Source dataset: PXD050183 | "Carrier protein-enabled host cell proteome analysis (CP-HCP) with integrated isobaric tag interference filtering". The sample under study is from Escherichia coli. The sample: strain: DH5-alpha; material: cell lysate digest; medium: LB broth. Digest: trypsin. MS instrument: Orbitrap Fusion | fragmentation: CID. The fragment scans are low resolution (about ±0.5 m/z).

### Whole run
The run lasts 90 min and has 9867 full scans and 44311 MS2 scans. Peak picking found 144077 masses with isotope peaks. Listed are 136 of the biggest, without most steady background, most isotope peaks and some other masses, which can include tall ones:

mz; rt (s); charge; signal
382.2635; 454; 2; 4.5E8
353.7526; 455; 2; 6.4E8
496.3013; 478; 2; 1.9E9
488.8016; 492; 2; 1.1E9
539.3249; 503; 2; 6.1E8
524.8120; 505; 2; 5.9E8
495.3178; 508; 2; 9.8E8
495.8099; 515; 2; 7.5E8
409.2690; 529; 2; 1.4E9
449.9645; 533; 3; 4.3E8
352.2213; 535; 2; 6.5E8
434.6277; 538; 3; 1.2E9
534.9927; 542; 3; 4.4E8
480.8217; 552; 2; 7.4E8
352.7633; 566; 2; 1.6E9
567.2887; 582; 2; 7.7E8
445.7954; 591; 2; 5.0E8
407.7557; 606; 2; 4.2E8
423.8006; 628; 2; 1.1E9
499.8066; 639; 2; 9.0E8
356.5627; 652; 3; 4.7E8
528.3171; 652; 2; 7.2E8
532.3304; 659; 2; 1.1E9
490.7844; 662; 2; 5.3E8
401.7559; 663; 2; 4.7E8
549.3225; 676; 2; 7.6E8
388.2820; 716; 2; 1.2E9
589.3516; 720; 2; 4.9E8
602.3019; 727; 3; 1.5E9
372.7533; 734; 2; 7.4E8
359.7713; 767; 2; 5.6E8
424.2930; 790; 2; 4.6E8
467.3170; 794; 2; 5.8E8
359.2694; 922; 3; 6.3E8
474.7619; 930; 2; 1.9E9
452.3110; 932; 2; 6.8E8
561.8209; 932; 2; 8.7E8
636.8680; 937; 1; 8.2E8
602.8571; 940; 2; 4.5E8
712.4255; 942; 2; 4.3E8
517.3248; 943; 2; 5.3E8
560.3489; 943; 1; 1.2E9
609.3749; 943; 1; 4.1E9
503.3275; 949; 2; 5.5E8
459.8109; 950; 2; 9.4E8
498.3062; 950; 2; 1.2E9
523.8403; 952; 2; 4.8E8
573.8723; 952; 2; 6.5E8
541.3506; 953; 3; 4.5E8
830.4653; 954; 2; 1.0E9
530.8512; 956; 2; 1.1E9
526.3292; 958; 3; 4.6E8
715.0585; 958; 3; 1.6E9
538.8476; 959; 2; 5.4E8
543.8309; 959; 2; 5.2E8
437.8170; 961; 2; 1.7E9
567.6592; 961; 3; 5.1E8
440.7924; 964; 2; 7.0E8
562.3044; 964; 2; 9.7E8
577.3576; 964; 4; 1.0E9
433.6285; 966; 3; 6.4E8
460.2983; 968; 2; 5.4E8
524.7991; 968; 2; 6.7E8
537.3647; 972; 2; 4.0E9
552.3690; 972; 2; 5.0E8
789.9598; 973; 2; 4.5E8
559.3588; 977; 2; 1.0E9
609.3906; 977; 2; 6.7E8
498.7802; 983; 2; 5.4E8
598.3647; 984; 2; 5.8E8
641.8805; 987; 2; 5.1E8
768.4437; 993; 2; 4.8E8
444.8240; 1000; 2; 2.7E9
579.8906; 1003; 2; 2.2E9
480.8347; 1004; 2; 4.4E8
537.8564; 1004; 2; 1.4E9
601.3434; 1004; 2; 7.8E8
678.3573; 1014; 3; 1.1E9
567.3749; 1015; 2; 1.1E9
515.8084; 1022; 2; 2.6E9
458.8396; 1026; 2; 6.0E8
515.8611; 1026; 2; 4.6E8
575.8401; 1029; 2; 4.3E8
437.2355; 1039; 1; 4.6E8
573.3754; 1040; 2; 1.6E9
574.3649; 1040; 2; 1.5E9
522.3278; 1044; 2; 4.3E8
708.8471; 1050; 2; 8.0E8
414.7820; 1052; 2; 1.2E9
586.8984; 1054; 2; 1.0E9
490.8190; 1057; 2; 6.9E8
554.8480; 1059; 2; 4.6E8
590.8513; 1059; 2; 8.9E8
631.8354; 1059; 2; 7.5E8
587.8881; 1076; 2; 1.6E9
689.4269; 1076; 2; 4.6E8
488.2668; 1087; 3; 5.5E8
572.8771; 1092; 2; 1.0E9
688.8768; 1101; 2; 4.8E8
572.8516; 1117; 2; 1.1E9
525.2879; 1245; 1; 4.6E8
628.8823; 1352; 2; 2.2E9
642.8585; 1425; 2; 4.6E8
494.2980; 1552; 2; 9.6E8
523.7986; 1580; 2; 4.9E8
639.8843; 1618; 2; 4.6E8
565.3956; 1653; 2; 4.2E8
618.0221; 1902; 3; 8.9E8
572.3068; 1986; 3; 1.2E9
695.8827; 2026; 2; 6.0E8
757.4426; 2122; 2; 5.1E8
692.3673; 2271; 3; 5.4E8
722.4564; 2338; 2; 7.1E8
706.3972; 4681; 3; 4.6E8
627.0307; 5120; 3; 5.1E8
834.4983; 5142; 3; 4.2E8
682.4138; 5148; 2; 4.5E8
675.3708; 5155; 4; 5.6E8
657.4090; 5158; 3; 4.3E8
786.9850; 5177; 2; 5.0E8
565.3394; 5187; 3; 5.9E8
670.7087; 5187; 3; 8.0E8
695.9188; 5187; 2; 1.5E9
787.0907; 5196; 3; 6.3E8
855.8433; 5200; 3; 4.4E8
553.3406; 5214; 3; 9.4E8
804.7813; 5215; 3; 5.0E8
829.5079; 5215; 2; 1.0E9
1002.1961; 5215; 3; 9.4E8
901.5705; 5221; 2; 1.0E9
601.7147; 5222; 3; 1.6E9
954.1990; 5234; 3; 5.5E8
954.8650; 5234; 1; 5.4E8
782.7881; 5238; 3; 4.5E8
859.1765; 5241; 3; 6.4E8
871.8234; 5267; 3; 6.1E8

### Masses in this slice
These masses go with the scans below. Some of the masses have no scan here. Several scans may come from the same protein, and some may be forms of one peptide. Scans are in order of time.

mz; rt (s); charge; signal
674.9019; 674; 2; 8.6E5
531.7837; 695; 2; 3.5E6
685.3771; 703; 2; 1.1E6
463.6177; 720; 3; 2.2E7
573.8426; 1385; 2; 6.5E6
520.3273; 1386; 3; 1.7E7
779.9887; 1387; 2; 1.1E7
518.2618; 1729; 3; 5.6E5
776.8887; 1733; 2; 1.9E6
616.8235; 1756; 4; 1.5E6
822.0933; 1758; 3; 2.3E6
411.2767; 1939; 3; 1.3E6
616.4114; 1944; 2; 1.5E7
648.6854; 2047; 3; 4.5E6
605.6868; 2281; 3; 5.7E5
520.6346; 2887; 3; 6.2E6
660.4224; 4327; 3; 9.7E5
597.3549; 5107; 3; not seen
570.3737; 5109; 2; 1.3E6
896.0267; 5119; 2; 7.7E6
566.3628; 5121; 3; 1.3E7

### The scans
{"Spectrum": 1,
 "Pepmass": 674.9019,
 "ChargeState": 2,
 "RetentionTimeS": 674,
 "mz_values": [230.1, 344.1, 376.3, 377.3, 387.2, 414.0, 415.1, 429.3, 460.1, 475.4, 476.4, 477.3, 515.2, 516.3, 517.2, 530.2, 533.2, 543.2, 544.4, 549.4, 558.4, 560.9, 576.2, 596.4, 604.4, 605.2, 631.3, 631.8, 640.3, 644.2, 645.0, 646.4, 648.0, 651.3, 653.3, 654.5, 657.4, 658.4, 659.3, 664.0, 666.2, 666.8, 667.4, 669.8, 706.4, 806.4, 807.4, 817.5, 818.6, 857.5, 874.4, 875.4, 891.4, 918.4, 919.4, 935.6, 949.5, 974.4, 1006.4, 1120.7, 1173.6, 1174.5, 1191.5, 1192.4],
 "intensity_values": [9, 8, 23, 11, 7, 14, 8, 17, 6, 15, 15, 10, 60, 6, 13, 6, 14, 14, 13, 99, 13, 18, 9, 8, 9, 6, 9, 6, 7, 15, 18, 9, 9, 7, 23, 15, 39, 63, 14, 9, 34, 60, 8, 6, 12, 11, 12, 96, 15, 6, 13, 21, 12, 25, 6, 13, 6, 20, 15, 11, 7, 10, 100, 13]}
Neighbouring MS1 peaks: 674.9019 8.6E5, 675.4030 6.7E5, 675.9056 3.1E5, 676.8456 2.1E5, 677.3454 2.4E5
What each peak is: 376.3 y1 | 475.4 y2 | 604.4 y3 | 806.4 y5 | 344.1 b1 | 543.2 b3 | 644.2 b4 | 874.4 b6 | 857.5 b6-NH3 | 387.2 a2 | 515.2 a3 | 666.2 p-H2O²⁺ | 666.8 p-NH3²⁺
Candidates, best first:
#1 (+229.16)-NAQTTEVK(+229.16), 90%

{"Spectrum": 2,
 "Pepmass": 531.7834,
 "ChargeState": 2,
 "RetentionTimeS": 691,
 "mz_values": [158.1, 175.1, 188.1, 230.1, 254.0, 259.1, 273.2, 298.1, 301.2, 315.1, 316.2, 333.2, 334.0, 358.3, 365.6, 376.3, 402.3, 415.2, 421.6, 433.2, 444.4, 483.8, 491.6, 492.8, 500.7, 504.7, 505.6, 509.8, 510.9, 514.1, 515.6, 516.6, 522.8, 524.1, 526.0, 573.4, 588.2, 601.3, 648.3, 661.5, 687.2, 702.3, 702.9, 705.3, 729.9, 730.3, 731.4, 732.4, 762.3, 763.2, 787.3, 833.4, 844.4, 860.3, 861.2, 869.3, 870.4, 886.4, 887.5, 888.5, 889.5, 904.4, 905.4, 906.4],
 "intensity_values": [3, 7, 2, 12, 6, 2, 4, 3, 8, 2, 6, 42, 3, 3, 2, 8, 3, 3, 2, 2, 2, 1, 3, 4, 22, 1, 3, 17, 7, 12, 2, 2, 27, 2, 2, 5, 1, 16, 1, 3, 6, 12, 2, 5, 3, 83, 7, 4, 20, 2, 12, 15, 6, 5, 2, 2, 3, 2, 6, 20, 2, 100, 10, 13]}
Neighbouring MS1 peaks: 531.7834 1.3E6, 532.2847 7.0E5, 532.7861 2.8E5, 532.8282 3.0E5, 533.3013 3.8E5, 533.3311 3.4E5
What each peak is: 175.1 y1 | 333.2 y3 | 705.3 y6 | 762.3 y7 | 301.2 b1 | 358.3 b2 | 415.2 b3 | 601.3 b4 | 730.3 b5 | 787.3 b6 | 888.5 b7 | 158.1 y1-NH3 | 259.1 y2-NH3 | 687.2 y6-H2O | 870.4 b7-H2O | 273.2 a1 | 522.8 p-H2O²⁺ | 731.4 b5 iso1 | 763.2 y7 iso1 | 889.5 b7 iso1
Candidates, best first:
#1 (+229.16)-AGGWEGTR, 99%

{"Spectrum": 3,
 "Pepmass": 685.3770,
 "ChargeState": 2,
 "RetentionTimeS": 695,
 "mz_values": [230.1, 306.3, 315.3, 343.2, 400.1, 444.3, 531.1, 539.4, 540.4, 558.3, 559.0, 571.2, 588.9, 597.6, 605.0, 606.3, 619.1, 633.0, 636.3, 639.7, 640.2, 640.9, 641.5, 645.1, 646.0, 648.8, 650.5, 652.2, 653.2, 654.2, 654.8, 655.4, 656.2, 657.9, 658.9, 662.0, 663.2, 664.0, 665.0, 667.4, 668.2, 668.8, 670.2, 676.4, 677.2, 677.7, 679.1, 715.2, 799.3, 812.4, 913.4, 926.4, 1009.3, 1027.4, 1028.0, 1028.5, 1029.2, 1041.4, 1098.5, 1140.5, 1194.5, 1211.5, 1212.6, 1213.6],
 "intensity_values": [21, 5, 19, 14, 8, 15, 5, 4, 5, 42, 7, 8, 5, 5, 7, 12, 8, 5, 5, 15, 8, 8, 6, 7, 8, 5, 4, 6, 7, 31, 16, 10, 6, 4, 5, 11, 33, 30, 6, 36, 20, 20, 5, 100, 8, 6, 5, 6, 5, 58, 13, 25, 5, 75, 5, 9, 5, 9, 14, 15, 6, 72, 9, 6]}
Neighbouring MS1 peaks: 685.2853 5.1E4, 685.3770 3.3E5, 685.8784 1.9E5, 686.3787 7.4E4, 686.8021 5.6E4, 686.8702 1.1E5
What each peak is: 571.2 y5 | 715.2 y7 | 812.4 y8 | 926.4 y9 | 1027.4 y10 | 343.2 b1 | 444.3 b2 | 558.3 b3 | 655.4 b4 | 799.3 b6 | 913.4 b7 | 1041.4 b8 | 1098.5 b9 | 640.2 y6-H2O | 540.4 b3-H2O | 315.3 a1 | 676.4 p-H2O²⁺
Candidates, best first:
#1 (+229.16)-ITNPGSNQGPR, 99%

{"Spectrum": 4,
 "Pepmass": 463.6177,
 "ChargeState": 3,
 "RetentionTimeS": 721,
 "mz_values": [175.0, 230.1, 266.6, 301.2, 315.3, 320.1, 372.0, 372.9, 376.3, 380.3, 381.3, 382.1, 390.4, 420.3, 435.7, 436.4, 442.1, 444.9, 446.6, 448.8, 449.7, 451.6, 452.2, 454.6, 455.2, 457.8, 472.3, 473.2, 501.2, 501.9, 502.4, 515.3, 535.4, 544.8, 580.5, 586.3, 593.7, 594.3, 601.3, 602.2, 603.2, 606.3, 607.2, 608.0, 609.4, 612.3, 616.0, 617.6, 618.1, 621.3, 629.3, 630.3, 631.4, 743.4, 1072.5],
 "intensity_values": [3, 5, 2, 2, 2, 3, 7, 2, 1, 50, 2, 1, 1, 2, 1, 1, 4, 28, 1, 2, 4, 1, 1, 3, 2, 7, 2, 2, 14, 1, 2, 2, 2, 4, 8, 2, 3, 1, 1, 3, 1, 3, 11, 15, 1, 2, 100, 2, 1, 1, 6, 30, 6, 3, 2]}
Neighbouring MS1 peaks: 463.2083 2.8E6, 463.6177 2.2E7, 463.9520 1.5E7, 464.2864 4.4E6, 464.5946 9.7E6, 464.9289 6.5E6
What each peak is: 175.0 y1 | 380.3 y4²⁺ | 444.9 y5²⁺ | 544.8 y7²⁺ | 501.2 b3 | 630.3 b4 | 743.4 b5 | 608.0 b7²⁺ | 629.3 y3-NH3 | 420.3 b6-H2O²⁺ | 457.8 p-H2O³⁺ | 631.4 b4 iso1
Candidates, best first:
#1 (+229.16)-AAEELNK(+229.16)R, 99%

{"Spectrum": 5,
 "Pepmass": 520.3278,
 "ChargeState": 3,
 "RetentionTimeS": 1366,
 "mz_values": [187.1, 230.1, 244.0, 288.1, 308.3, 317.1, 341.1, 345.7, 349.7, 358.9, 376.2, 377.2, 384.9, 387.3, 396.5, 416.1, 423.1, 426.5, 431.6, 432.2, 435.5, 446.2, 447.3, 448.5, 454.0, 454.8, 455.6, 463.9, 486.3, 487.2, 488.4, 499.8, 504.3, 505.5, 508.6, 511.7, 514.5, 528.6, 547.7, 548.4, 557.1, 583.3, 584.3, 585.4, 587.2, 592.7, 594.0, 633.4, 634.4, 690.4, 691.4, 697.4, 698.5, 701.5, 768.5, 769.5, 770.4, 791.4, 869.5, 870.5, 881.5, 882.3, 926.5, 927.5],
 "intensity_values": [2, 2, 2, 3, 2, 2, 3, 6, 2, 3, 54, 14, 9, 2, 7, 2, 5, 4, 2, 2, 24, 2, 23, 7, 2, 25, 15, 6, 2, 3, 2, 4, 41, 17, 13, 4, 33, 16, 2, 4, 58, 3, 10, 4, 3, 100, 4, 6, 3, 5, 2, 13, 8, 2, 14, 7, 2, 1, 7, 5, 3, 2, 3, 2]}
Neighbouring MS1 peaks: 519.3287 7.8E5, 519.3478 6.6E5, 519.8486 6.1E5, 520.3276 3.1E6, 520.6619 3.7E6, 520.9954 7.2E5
What each peak is: 376.2 y1 | 447.3 y2 | 504.3 y3 | 633.4 y4 | 690.4 y5 | 345.7 y5²⁺ | 791.4 y6 | 584.3 b3 | 697.4 b4 | 768.5 b5 | 384.9 b5²⁺ | 869.5 b6 | 435.5 b6²⁺ | 926.5 b7 | 463.9 b7²⁺ | 528.6 b8²⁺ | 557.1 b9²⁺ | 592.7 b10²⁺ | 486.3 y3-H2O | 454.8 b7-H2O²⁺ | 583.3 b10-H2O²⁺ | 514.5 p-H2O³⁺ | 377.2 y1 iso1 | 585.4 b3 iso1 | 634.4 y4 iso1 | 691.4 y5 iso1 | 698.5 b4 iso1 | 769.5 b5 iso1 | 927.5 b7 iso1
Candidates, best first:
#1 (+229.16)-QIIIATGEGAK(+229.16), 99%

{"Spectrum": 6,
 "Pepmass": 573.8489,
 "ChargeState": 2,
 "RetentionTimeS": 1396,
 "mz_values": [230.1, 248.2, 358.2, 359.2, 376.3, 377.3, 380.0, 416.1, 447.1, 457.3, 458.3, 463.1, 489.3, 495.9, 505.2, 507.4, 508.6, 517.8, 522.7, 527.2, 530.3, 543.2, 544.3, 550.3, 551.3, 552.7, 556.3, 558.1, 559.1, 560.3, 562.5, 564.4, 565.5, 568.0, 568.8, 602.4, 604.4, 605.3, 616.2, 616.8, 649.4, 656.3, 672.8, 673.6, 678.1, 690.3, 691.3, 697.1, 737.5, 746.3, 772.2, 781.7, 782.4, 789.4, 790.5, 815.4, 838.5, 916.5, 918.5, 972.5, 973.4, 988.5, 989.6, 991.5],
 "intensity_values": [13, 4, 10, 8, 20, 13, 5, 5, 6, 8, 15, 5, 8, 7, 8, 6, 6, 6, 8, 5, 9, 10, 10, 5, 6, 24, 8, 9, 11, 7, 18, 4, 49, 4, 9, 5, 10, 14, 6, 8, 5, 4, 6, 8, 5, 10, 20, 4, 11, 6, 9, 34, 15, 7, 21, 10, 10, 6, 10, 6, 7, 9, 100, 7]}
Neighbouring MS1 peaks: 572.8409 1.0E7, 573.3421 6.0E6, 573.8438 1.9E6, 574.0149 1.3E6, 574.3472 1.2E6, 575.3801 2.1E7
What each peak is: 543.2 y5 | 690.3 y6 | 789.4 y7 | 358.2 b1 | 457.3 b2 | 604.4 b3 | 972.5 b7
Candidates, best first:
#1 (+229.16)-QVFPLTGR, 50%

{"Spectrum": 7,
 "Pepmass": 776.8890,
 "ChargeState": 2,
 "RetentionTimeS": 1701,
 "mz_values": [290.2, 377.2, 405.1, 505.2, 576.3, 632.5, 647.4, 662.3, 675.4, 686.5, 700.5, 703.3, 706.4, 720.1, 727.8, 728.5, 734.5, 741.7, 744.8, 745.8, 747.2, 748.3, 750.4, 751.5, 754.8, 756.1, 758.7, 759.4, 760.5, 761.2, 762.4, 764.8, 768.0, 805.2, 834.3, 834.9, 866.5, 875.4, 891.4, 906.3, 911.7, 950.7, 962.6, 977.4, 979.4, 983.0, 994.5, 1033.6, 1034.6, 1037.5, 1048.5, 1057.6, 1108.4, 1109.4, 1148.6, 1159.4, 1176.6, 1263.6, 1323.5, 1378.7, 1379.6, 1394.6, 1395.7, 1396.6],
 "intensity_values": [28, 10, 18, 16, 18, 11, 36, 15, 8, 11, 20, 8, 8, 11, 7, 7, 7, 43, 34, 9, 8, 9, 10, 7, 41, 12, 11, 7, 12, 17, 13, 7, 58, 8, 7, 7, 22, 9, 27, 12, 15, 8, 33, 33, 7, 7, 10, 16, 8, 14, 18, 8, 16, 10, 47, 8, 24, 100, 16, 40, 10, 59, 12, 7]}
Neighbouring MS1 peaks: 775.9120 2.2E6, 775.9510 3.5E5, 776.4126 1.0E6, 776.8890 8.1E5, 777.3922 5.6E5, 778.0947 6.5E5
What each peak is: 290.2 y2 | 405.1 y3 | 662.3 y6 | 906.3 y8 | 977.4 y9 | 1048.5 y10 | 1176.6 y11 | 377.2 b1 | 505.2 b2 | 576.3 b3 | 647.4 b4 | 891.4 b6 | 962.6 b7 | 1033.6 b8 | 1148.6 b9 | 1263.6 b10 | 1378.7 b11 | 760.5 b5-H2O | 750.4 a5 | 768.0 p-H2O²⁺ | 1034.6 b8 iso1 | 1379.6 b11 iso1
Candidates, best first:
#1 (+229.16)-FQAAMLAADDDR, 99%

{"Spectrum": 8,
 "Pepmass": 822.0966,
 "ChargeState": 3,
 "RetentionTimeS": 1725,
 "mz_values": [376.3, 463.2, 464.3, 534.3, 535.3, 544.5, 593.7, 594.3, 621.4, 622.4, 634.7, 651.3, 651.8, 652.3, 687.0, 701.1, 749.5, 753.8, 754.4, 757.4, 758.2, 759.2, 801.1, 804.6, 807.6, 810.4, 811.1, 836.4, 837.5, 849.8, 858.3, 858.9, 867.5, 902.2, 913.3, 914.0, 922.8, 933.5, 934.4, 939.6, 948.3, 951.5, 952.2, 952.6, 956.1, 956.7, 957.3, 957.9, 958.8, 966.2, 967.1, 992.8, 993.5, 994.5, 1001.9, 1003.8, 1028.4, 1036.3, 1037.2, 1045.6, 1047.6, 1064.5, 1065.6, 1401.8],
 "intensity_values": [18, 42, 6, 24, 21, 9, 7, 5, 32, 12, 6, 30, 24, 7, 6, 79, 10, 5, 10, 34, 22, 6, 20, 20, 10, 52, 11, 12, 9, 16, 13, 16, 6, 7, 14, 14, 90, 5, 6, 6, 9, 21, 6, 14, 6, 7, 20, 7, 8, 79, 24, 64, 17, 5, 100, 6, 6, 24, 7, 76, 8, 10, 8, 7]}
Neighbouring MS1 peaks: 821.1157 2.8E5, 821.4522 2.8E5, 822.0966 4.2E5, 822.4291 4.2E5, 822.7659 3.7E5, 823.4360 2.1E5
What each peak is: 376.3 y1 | 463.2 y2 | 534.3 y3 | 621.4 y4 | 749.5 y5 | 836.4 y6 | 951.5 y7 | 1064.5 y8 | 544.5 b7²⁺ | 593.7 b8²⁺ | 651.3 b9²⁺ | 701.1 b10²⁺ | 757.4 b11²⁺ | 858.9 b13²⁺ | 922.8 b14²⁺ | 966.2 b15²⁺ | 1001.9 b16²⁺ | 933.5 y7-H2O | 934.4 y7-NH3 | 1047.6 y8-NH3 | 464.3 y2 iso1 | 622.4 y4 iso1 | 1065.6 y8 iso1
Candidates, best first:
#1 (+229.16)-VHVDEYDVDVIDSQSASK(+229.16), 99%

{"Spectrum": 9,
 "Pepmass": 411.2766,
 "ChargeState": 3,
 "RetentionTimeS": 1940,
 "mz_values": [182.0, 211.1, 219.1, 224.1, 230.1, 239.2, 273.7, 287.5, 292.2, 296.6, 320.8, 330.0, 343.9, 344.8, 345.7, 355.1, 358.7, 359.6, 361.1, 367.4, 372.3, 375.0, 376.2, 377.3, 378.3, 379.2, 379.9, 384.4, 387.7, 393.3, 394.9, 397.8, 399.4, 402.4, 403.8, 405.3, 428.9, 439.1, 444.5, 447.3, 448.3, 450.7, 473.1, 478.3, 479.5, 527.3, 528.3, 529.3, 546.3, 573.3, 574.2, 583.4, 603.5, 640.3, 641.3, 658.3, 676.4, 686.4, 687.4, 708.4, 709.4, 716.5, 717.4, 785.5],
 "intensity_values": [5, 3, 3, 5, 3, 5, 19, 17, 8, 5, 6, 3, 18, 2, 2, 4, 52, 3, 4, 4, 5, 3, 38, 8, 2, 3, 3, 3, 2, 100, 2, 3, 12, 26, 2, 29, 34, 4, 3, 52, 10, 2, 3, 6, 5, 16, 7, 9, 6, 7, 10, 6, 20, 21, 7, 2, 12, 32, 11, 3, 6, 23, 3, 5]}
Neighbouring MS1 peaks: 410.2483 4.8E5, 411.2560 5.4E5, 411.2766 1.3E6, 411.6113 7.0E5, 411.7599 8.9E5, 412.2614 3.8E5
What each peak is: 376.2 y1 | 447.3 y2 | 546.3 y3 | 273.7 y3²⁺ | 573.3 b3 | 686.4 b4 | 343.9 b4²⁺ | 785.5 b5 | 393.3 b5²⁺ | 428.9 b6²⁺ | 529.3 y3-NH3 | 405.3 p-H2O³⁺ | 377.3 y1 iso1 | 448.3 y2 iso1 | 687.4 b4 iso1
Candidates, best first:
#1 (+229.16)-LTEIVAK(+229.16), 98%

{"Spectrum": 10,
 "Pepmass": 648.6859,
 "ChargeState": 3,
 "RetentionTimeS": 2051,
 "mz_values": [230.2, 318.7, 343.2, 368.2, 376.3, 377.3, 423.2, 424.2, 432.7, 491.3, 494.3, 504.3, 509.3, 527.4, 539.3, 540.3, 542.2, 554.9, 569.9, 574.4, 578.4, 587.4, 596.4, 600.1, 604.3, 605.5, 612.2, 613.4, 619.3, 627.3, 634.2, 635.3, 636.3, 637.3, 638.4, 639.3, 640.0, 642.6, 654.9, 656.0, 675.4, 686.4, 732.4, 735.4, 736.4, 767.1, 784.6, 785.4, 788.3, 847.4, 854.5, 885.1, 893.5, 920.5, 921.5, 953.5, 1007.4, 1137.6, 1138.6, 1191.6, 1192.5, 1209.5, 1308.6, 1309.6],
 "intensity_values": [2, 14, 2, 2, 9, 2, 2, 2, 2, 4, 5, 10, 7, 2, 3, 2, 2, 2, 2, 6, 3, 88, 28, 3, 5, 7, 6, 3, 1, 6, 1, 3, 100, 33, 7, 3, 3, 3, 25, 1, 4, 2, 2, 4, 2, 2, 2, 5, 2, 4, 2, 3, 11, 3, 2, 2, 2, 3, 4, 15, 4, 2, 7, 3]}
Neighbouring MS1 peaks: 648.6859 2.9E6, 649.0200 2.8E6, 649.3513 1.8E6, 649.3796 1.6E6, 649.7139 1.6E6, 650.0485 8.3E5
What each peak is: 376.3 y1 | 539.3 y2 | 636.3 y3 | 318.7 y3²⁺ | 735.4 y4 | 635.3 y9²⁺ | 604.3 b4 | 675.4 b5 | 732.4 b6 | 847.4 b7 | 1007.4 b8 | 504.3 b8²⁺ | 1209.5 b10 | 605.5 b10²⁺ | 1308.6 b11 | 654.9 b11²⁺ | 920.5 y6-NH3 | 1191.6 b10-H2O | 596.4 b10-H2O²⁺ | 377.3 y1 iso1 | 637.3 y3 iso1 | 736.4 y4 iso1 | 1192.5 b10-H2O iso1 | 1309.6 b11 iso1
Candidates, best first:
#1 (+229.16)-GVFAAGDC(+57.02)TTVPYK(+229.16), 99%

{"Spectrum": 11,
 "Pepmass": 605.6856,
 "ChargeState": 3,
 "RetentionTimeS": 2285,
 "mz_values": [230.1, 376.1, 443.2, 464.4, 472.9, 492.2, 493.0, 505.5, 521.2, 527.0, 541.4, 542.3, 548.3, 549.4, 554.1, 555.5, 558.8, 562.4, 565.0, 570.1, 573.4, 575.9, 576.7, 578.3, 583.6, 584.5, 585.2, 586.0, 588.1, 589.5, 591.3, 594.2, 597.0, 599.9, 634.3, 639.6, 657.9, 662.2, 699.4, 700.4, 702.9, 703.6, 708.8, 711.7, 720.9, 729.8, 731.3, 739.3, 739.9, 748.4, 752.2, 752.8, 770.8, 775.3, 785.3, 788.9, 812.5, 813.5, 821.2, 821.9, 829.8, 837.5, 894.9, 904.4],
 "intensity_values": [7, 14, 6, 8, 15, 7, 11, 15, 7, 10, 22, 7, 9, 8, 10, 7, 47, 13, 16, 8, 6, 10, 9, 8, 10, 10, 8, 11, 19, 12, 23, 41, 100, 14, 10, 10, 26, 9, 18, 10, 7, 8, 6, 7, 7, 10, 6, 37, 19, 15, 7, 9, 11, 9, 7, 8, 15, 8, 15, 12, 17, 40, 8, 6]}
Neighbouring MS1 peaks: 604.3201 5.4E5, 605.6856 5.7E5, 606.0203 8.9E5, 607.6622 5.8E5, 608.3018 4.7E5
What each peak is: 548.3 y4 | 662.2 y5 | 775.3 y6 | 904.4 y7 | 558.8 y9²⁺ | 729.8 y12²⁺ | 699.4 b5 | 812.5 b6 | 634.3 b10²⁺ | 702.9 b11²⁺ | 752.8 b12²⁺ | 821.2 b13²⁺ | 599.9 p-H2O³⁺ | 700.4 b5 iso1 | 813.5 b6 iso1
Candidates, best first:
#1 (+229.16)-AGLVELVEINHVHR, 99%

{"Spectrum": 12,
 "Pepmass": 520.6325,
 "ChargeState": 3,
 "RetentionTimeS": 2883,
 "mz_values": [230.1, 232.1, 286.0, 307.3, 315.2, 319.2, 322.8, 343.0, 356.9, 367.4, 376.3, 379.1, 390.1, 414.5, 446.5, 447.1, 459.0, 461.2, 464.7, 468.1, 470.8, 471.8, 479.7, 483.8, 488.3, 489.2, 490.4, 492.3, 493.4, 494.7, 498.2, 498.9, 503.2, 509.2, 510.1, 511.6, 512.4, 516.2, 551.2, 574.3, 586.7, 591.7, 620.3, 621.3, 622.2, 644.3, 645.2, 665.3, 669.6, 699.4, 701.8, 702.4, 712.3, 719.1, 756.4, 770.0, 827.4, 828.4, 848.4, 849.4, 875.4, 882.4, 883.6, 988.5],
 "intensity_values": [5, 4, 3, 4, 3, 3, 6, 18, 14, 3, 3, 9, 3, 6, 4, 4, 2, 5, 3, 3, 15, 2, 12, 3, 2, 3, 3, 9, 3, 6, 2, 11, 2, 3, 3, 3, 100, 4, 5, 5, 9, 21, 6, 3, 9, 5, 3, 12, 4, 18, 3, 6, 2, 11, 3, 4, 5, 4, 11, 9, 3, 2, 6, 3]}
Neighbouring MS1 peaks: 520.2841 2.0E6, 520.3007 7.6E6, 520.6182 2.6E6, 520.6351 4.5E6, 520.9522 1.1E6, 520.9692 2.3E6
What each peak is: 232.1 y2 | 379.1 y3 | 492.3 y4 | 620.3 y5 | 367.4 y6²⁺ | 848.4 y7 | 586.7 y10²⁺ | 622.2 y11²⁺ | 516.2 b3 | 712.3 b5 | 356.9 b5²⁺ | 827.4 b6 | 470.8 b7²⁺ | 591.7 b9²⁺ | 665.3 b10²⁺ | 488.3 a3 | 493.4 y4 iso1 | 621.3 y5 iso1
Candidates, best first:
#1 (+229.16)-SAQPVDIQIFGR, 90%

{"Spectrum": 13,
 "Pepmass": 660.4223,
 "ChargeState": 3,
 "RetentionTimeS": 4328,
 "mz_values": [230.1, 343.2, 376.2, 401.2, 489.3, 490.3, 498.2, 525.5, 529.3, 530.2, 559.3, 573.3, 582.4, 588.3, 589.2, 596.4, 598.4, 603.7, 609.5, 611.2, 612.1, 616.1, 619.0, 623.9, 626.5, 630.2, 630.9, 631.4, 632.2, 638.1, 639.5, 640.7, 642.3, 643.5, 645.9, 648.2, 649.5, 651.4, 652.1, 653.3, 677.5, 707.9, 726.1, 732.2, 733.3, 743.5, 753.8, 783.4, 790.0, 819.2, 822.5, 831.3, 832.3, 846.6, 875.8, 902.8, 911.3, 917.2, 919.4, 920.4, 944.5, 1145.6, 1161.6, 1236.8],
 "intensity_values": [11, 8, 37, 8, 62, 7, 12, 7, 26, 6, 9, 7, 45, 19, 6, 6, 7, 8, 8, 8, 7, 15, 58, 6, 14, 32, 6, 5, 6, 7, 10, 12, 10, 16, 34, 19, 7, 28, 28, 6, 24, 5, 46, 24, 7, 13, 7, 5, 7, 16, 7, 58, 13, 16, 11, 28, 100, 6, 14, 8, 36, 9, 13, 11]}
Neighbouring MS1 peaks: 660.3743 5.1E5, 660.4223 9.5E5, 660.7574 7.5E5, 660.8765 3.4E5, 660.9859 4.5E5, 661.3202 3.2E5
What each peak is: 401.2 y3 | 626.5 y5 | 1236.8 y9 | 619.0 y9²⁺ | 783.4 y12²⁺ | 819.2 y13²⁺ | 343.2 b1 | 630.2 b4 | 743.5 b5 | 677.5 b9²⁺ | 790.0 b11²⁺ | 846.6 b12²⁺ | 902.8 b13²⁺ | 822.5 b6-H2O | 529.3 y4 or b3 | 726.1 y11²⁺ or b10²⁺
Candidates, best first:
#1 (+229.16)-LADTLPGVK(+229.16)PQLIR, 99%

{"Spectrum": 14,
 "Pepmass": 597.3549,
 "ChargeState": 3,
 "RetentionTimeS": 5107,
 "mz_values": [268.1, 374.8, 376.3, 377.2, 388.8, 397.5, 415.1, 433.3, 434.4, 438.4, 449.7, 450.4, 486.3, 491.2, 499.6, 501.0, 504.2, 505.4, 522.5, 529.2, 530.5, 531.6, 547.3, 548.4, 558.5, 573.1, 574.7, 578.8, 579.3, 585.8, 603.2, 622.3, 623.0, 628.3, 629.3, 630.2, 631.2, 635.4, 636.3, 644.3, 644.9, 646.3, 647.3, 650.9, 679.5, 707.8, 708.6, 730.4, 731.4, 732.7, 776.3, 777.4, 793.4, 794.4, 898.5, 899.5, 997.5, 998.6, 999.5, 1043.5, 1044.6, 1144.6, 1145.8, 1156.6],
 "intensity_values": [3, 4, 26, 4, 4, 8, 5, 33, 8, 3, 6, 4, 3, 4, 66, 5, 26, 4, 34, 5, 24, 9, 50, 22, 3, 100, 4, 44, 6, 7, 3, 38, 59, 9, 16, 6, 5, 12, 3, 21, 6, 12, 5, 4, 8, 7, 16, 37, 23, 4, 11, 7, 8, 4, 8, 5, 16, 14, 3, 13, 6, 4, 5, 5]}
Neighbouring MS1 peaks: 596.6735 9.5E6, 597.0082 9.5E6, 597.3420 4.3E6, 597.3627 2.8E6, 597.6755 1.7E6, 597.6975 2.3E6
What each peak is: 376.3 y1 | 433.3 y2 | 547.3 y3 | 646.3 y4 | 793.4 y5 | 397.5 y5²⁺ | 730.4 b5 | 898.5 b7 | 997.5 b8 | 499.6 b8²⁺ | 1144.6 b9 | 573.1 b9²⁺ | 622.3 b10²⁺ | 679.5 b11²⁺ | 628.3 y4-H2O | 629.3 y4-NH3 | 776.3 y5-NH3 | 377.2 y1 iso1 | 434.4 y2 iso1 | 548.4 y3 iso1 | 630.2 y4-NH3 iso1 | 647.3 y4 iso1 | 731.4 b5 iso1 | 777.4 y5-NH3 iso1 | 794.4 y5 iso1 | 899.5 b7 iso1
Candidates, best first:
#1 (+229.16)-NVMGVPAVFVNGK(+229.16), 99%

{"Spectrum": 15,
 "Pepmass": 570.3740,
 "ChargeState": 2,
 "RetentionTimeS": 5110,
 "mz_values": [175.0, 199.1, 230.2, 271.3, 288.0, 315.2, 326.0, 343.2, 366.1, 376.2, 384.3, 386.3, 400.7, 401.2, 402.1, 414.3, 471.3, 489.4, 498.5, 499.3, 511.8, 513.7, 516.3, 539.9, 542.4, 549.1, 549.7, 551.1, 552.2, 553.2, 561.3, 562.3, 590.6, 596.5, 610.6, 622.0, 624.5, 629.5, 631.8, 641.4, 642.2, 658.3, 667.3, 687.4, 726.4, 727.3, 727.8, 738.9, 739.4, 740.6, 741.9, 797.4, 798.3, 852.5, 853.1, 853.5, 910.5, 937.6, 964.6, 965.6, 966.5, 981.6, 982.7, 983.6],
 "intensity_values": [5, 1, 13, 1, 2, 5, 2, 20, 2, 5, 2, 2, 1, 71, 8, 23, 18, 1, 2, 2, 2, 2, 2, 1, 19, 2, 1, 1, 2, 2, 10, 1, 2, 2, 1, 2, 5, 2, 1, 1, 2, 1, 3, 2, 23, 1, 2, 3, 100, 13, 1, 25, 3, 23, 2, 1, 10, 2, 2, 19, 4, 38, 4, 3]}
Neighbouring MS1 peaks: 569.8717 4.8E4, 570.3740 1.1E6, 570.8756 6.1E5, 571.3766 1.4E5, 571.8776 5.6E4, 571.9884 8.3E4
What each peak is: 175.0 y1 | 401.2 y3 | 726.4 y6 | 797.4 y7 | 343.2 b1 | 414.3 b2 | 624.5 b4 | 739.4 b5 | 852.5 b6 | 965.6 b7 | 499.3 y4-NH3 | 937.6 a7 | 561.3 p-H2O²⁺ | 402.1 y3 iso1 | 727.3 y6 iso1 | 740.6 b5 iso1 | 798.3 y7 iso1 | 966.5 b7 iso1
Candidates, best first:
#1 (+229.16)-LAPLDLIR, 99%

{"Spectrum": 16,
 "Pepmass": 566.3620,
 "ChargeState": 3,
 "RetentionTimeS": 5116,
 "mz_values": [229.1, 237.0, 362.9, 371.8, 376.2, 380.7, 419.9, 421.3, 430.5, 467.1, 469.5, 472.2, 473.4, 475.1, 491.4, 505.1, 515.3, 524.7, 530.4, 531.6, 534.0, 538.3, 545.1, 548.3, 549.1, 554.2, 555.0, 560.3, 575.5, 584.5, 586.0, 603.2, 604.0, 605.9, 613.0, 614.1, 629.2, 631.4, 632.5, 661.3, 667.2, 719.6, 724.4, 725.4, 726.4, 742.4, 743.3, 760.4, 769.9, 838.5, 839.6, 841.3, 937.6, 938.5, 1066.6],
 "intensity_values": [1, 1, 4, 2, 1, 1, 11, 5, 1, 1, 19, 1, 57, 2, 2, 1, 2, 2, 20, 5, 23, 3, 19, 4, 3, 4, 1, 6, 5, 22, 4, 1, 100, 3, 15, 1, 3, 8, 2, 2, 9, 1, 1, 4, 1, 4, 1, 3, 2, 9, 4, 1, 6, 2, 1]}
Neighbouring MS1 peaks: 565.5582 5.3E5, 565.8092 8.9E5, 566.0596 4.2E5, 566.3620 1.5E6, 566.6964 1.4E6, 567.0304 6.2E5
What each peak is: 473.4 y2 | 530.4 y3 | 631.4 y4 | 760.4 y5 | 515.3 b3 | 725.4 b5 | 838.5 b6 | 419.9 b6²⁺ | 937.6 b7 | 469.5 b7²⁺ | 1066.6 b8 | 534.0 b8²⁺ | 584.5 b9²⁺ | 613.0 b10²⁺ | 742.4 y5-H2O | 421.3 y6-H2O²⁺ | 575.5 b9-H2O²⁺ | 604.0 b10-H2O²⁺ | 531.6 y3 iso1 | 632.5 y4 iso1 | 726.4 b5 iso1 | 743.3 y5-H2O iso1 | 839.6 b6 iso1 | 938.5 b7 iso1
Candidates, best first:
#1 (+229.16)-ATIPLLVETGPK(+229.16), 99%

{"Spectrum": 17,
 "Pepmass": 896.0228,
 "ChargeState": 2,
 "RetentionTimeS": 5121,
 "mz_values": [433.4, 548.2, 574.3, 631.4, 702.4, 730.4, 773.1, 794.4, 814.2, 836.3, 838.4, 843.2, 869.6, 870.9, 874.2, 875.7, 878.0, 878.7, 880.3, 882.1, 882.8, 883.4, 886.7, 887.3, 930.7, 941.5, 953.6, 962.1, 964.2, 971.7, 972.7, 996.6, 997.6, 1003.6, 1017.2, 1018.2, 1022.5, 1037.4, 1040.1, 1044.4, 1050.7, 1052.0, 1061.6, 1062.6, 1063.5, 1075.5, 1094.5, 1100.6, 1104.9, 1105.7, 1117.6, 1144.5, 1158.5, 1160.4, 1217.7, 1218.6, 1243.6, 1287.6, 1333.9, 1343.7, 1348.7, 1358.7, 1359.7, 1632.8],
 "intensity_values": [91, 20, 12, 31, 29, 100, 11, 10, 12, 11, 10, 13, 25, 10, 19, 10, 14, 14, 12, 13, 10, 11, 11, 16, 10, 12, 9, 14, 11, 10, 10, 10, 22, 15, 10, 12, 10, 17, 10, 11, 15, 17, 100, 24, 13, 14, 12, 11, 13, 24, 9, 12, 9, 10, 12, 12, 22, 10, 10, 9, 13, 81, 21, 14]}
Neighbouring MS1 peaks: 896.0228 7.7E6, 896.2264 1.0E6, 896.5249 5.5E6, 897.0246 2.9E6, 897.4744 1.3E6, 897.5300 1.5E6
Relative to scan 14, the neutral mass is about 0.99 Da heavier. The peaks in common include that scan's b5, b8, b9 and y2.
What each peak is: 433.4 y2 | 548.2 y3 | 794.4 y5 | 1061.6 y8 | 1217.7 y10 | 1348.7 y11 | 574.3 b3 | 631.4 b4 | 730.4 b5 | 997.6 b8 | 1144.5 b9 | 1243.6 b10 | 1358.7 b11 | 702.4 a5 | 1062.6 y8 iso1 | 1359.7 b11 iso1
Candidates, best first:
#1 (+229.16)-NVMGVPAVFVN(+0.98)GK(+229.16), 99%

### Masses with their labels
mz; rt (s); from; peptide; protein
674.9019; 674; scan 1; (+229.16)-NAQTTEVK(+229.16); ahpF
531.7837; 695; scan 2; (+229.16)-AGGWEGTR; hmp
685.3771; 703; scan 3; (+229.16)-ITNPGSNQGPR; ahpF
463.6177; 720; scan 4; (+229.16)-AAEELNK(+229.16)R; ahpF
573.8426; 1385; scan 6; (+229.16)-QVFPLTGR (only a guess); ubiI, if the peptide is right
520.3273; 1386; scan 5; (+229.16)-QIIIATGEGAK(+229.16); ahpF
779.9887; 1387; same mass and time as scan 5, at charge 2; (+229.16)-QIIIATGEGAK(+229.16); ahpF
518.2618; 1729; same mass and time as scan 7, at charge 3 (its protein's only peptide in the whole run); (+229.16)-FQAAMLAADDDR; msrA (rests on one peptide)
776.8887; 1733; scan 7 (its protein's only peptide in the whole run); (+229.16)-FQAAMLAADDDR; msrA (rests on one peptide)
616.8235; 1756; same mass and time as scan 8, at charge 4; (+229.16)-VHVDEYDVDVIDSQSASK(+229.16); ahpF
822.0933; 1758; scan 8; (+229.16)-VHVDEYDVDVIDSQSASK(+229.16); ahpF
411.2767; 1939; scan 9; (+229.16)-LTEIVAK(+229.16); ahpF
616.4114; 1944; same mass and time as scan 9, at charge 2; (+229.16)-LTEIVAK(+229.16); ahpF
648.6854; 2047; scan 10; (+229.16)-GVFAAGDC(+57.02)TTVPYK(+229.16); ahpF
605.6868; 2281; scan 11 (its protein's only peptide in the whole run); (+229.16)-AGLVELVEINHVHR; speG (rests on one peptide)
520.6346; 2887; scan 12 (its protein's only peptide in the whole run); (+229.16)-SAQPVDIQIFGR; zapA (rests on one peptide)
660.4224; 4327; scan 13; (+229.16)-LADTLPGVK(+229.16)PQLIR; ubiI
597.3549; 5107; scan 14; (+229.16)-NVMGVPAVFVNGK(+229.16); ahpF
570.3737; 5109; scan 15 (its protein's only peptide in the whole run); (+229.16)-LAPLDLIR; ydfZ (rests on one peptide)
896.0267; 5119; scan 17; (+229.16)-NVMGVPAVFVN(+0.98)GK(+229.16); ahpF
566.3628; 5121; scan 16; (+229.16)-ATIPLLVETGPK(+229.16); hmp

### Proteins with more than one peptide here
- Scans 1, 3, 4, 5, 8, 9, 10, 14 and 17: 8 peptides of Alkyl hydroperoxide reductase subunit F (ahpF, P35340). These scans cover residues 67-77, 167-179, 188-194, 203-210, 275-292, 411-418 and 482-506 of its 521 residues.
- Scans 2 and 16: 2 peptides of Flavohemoprotein (hmp, Q7ABK6). These scans cover residues 12-23 and 146-153 of its 396 residues.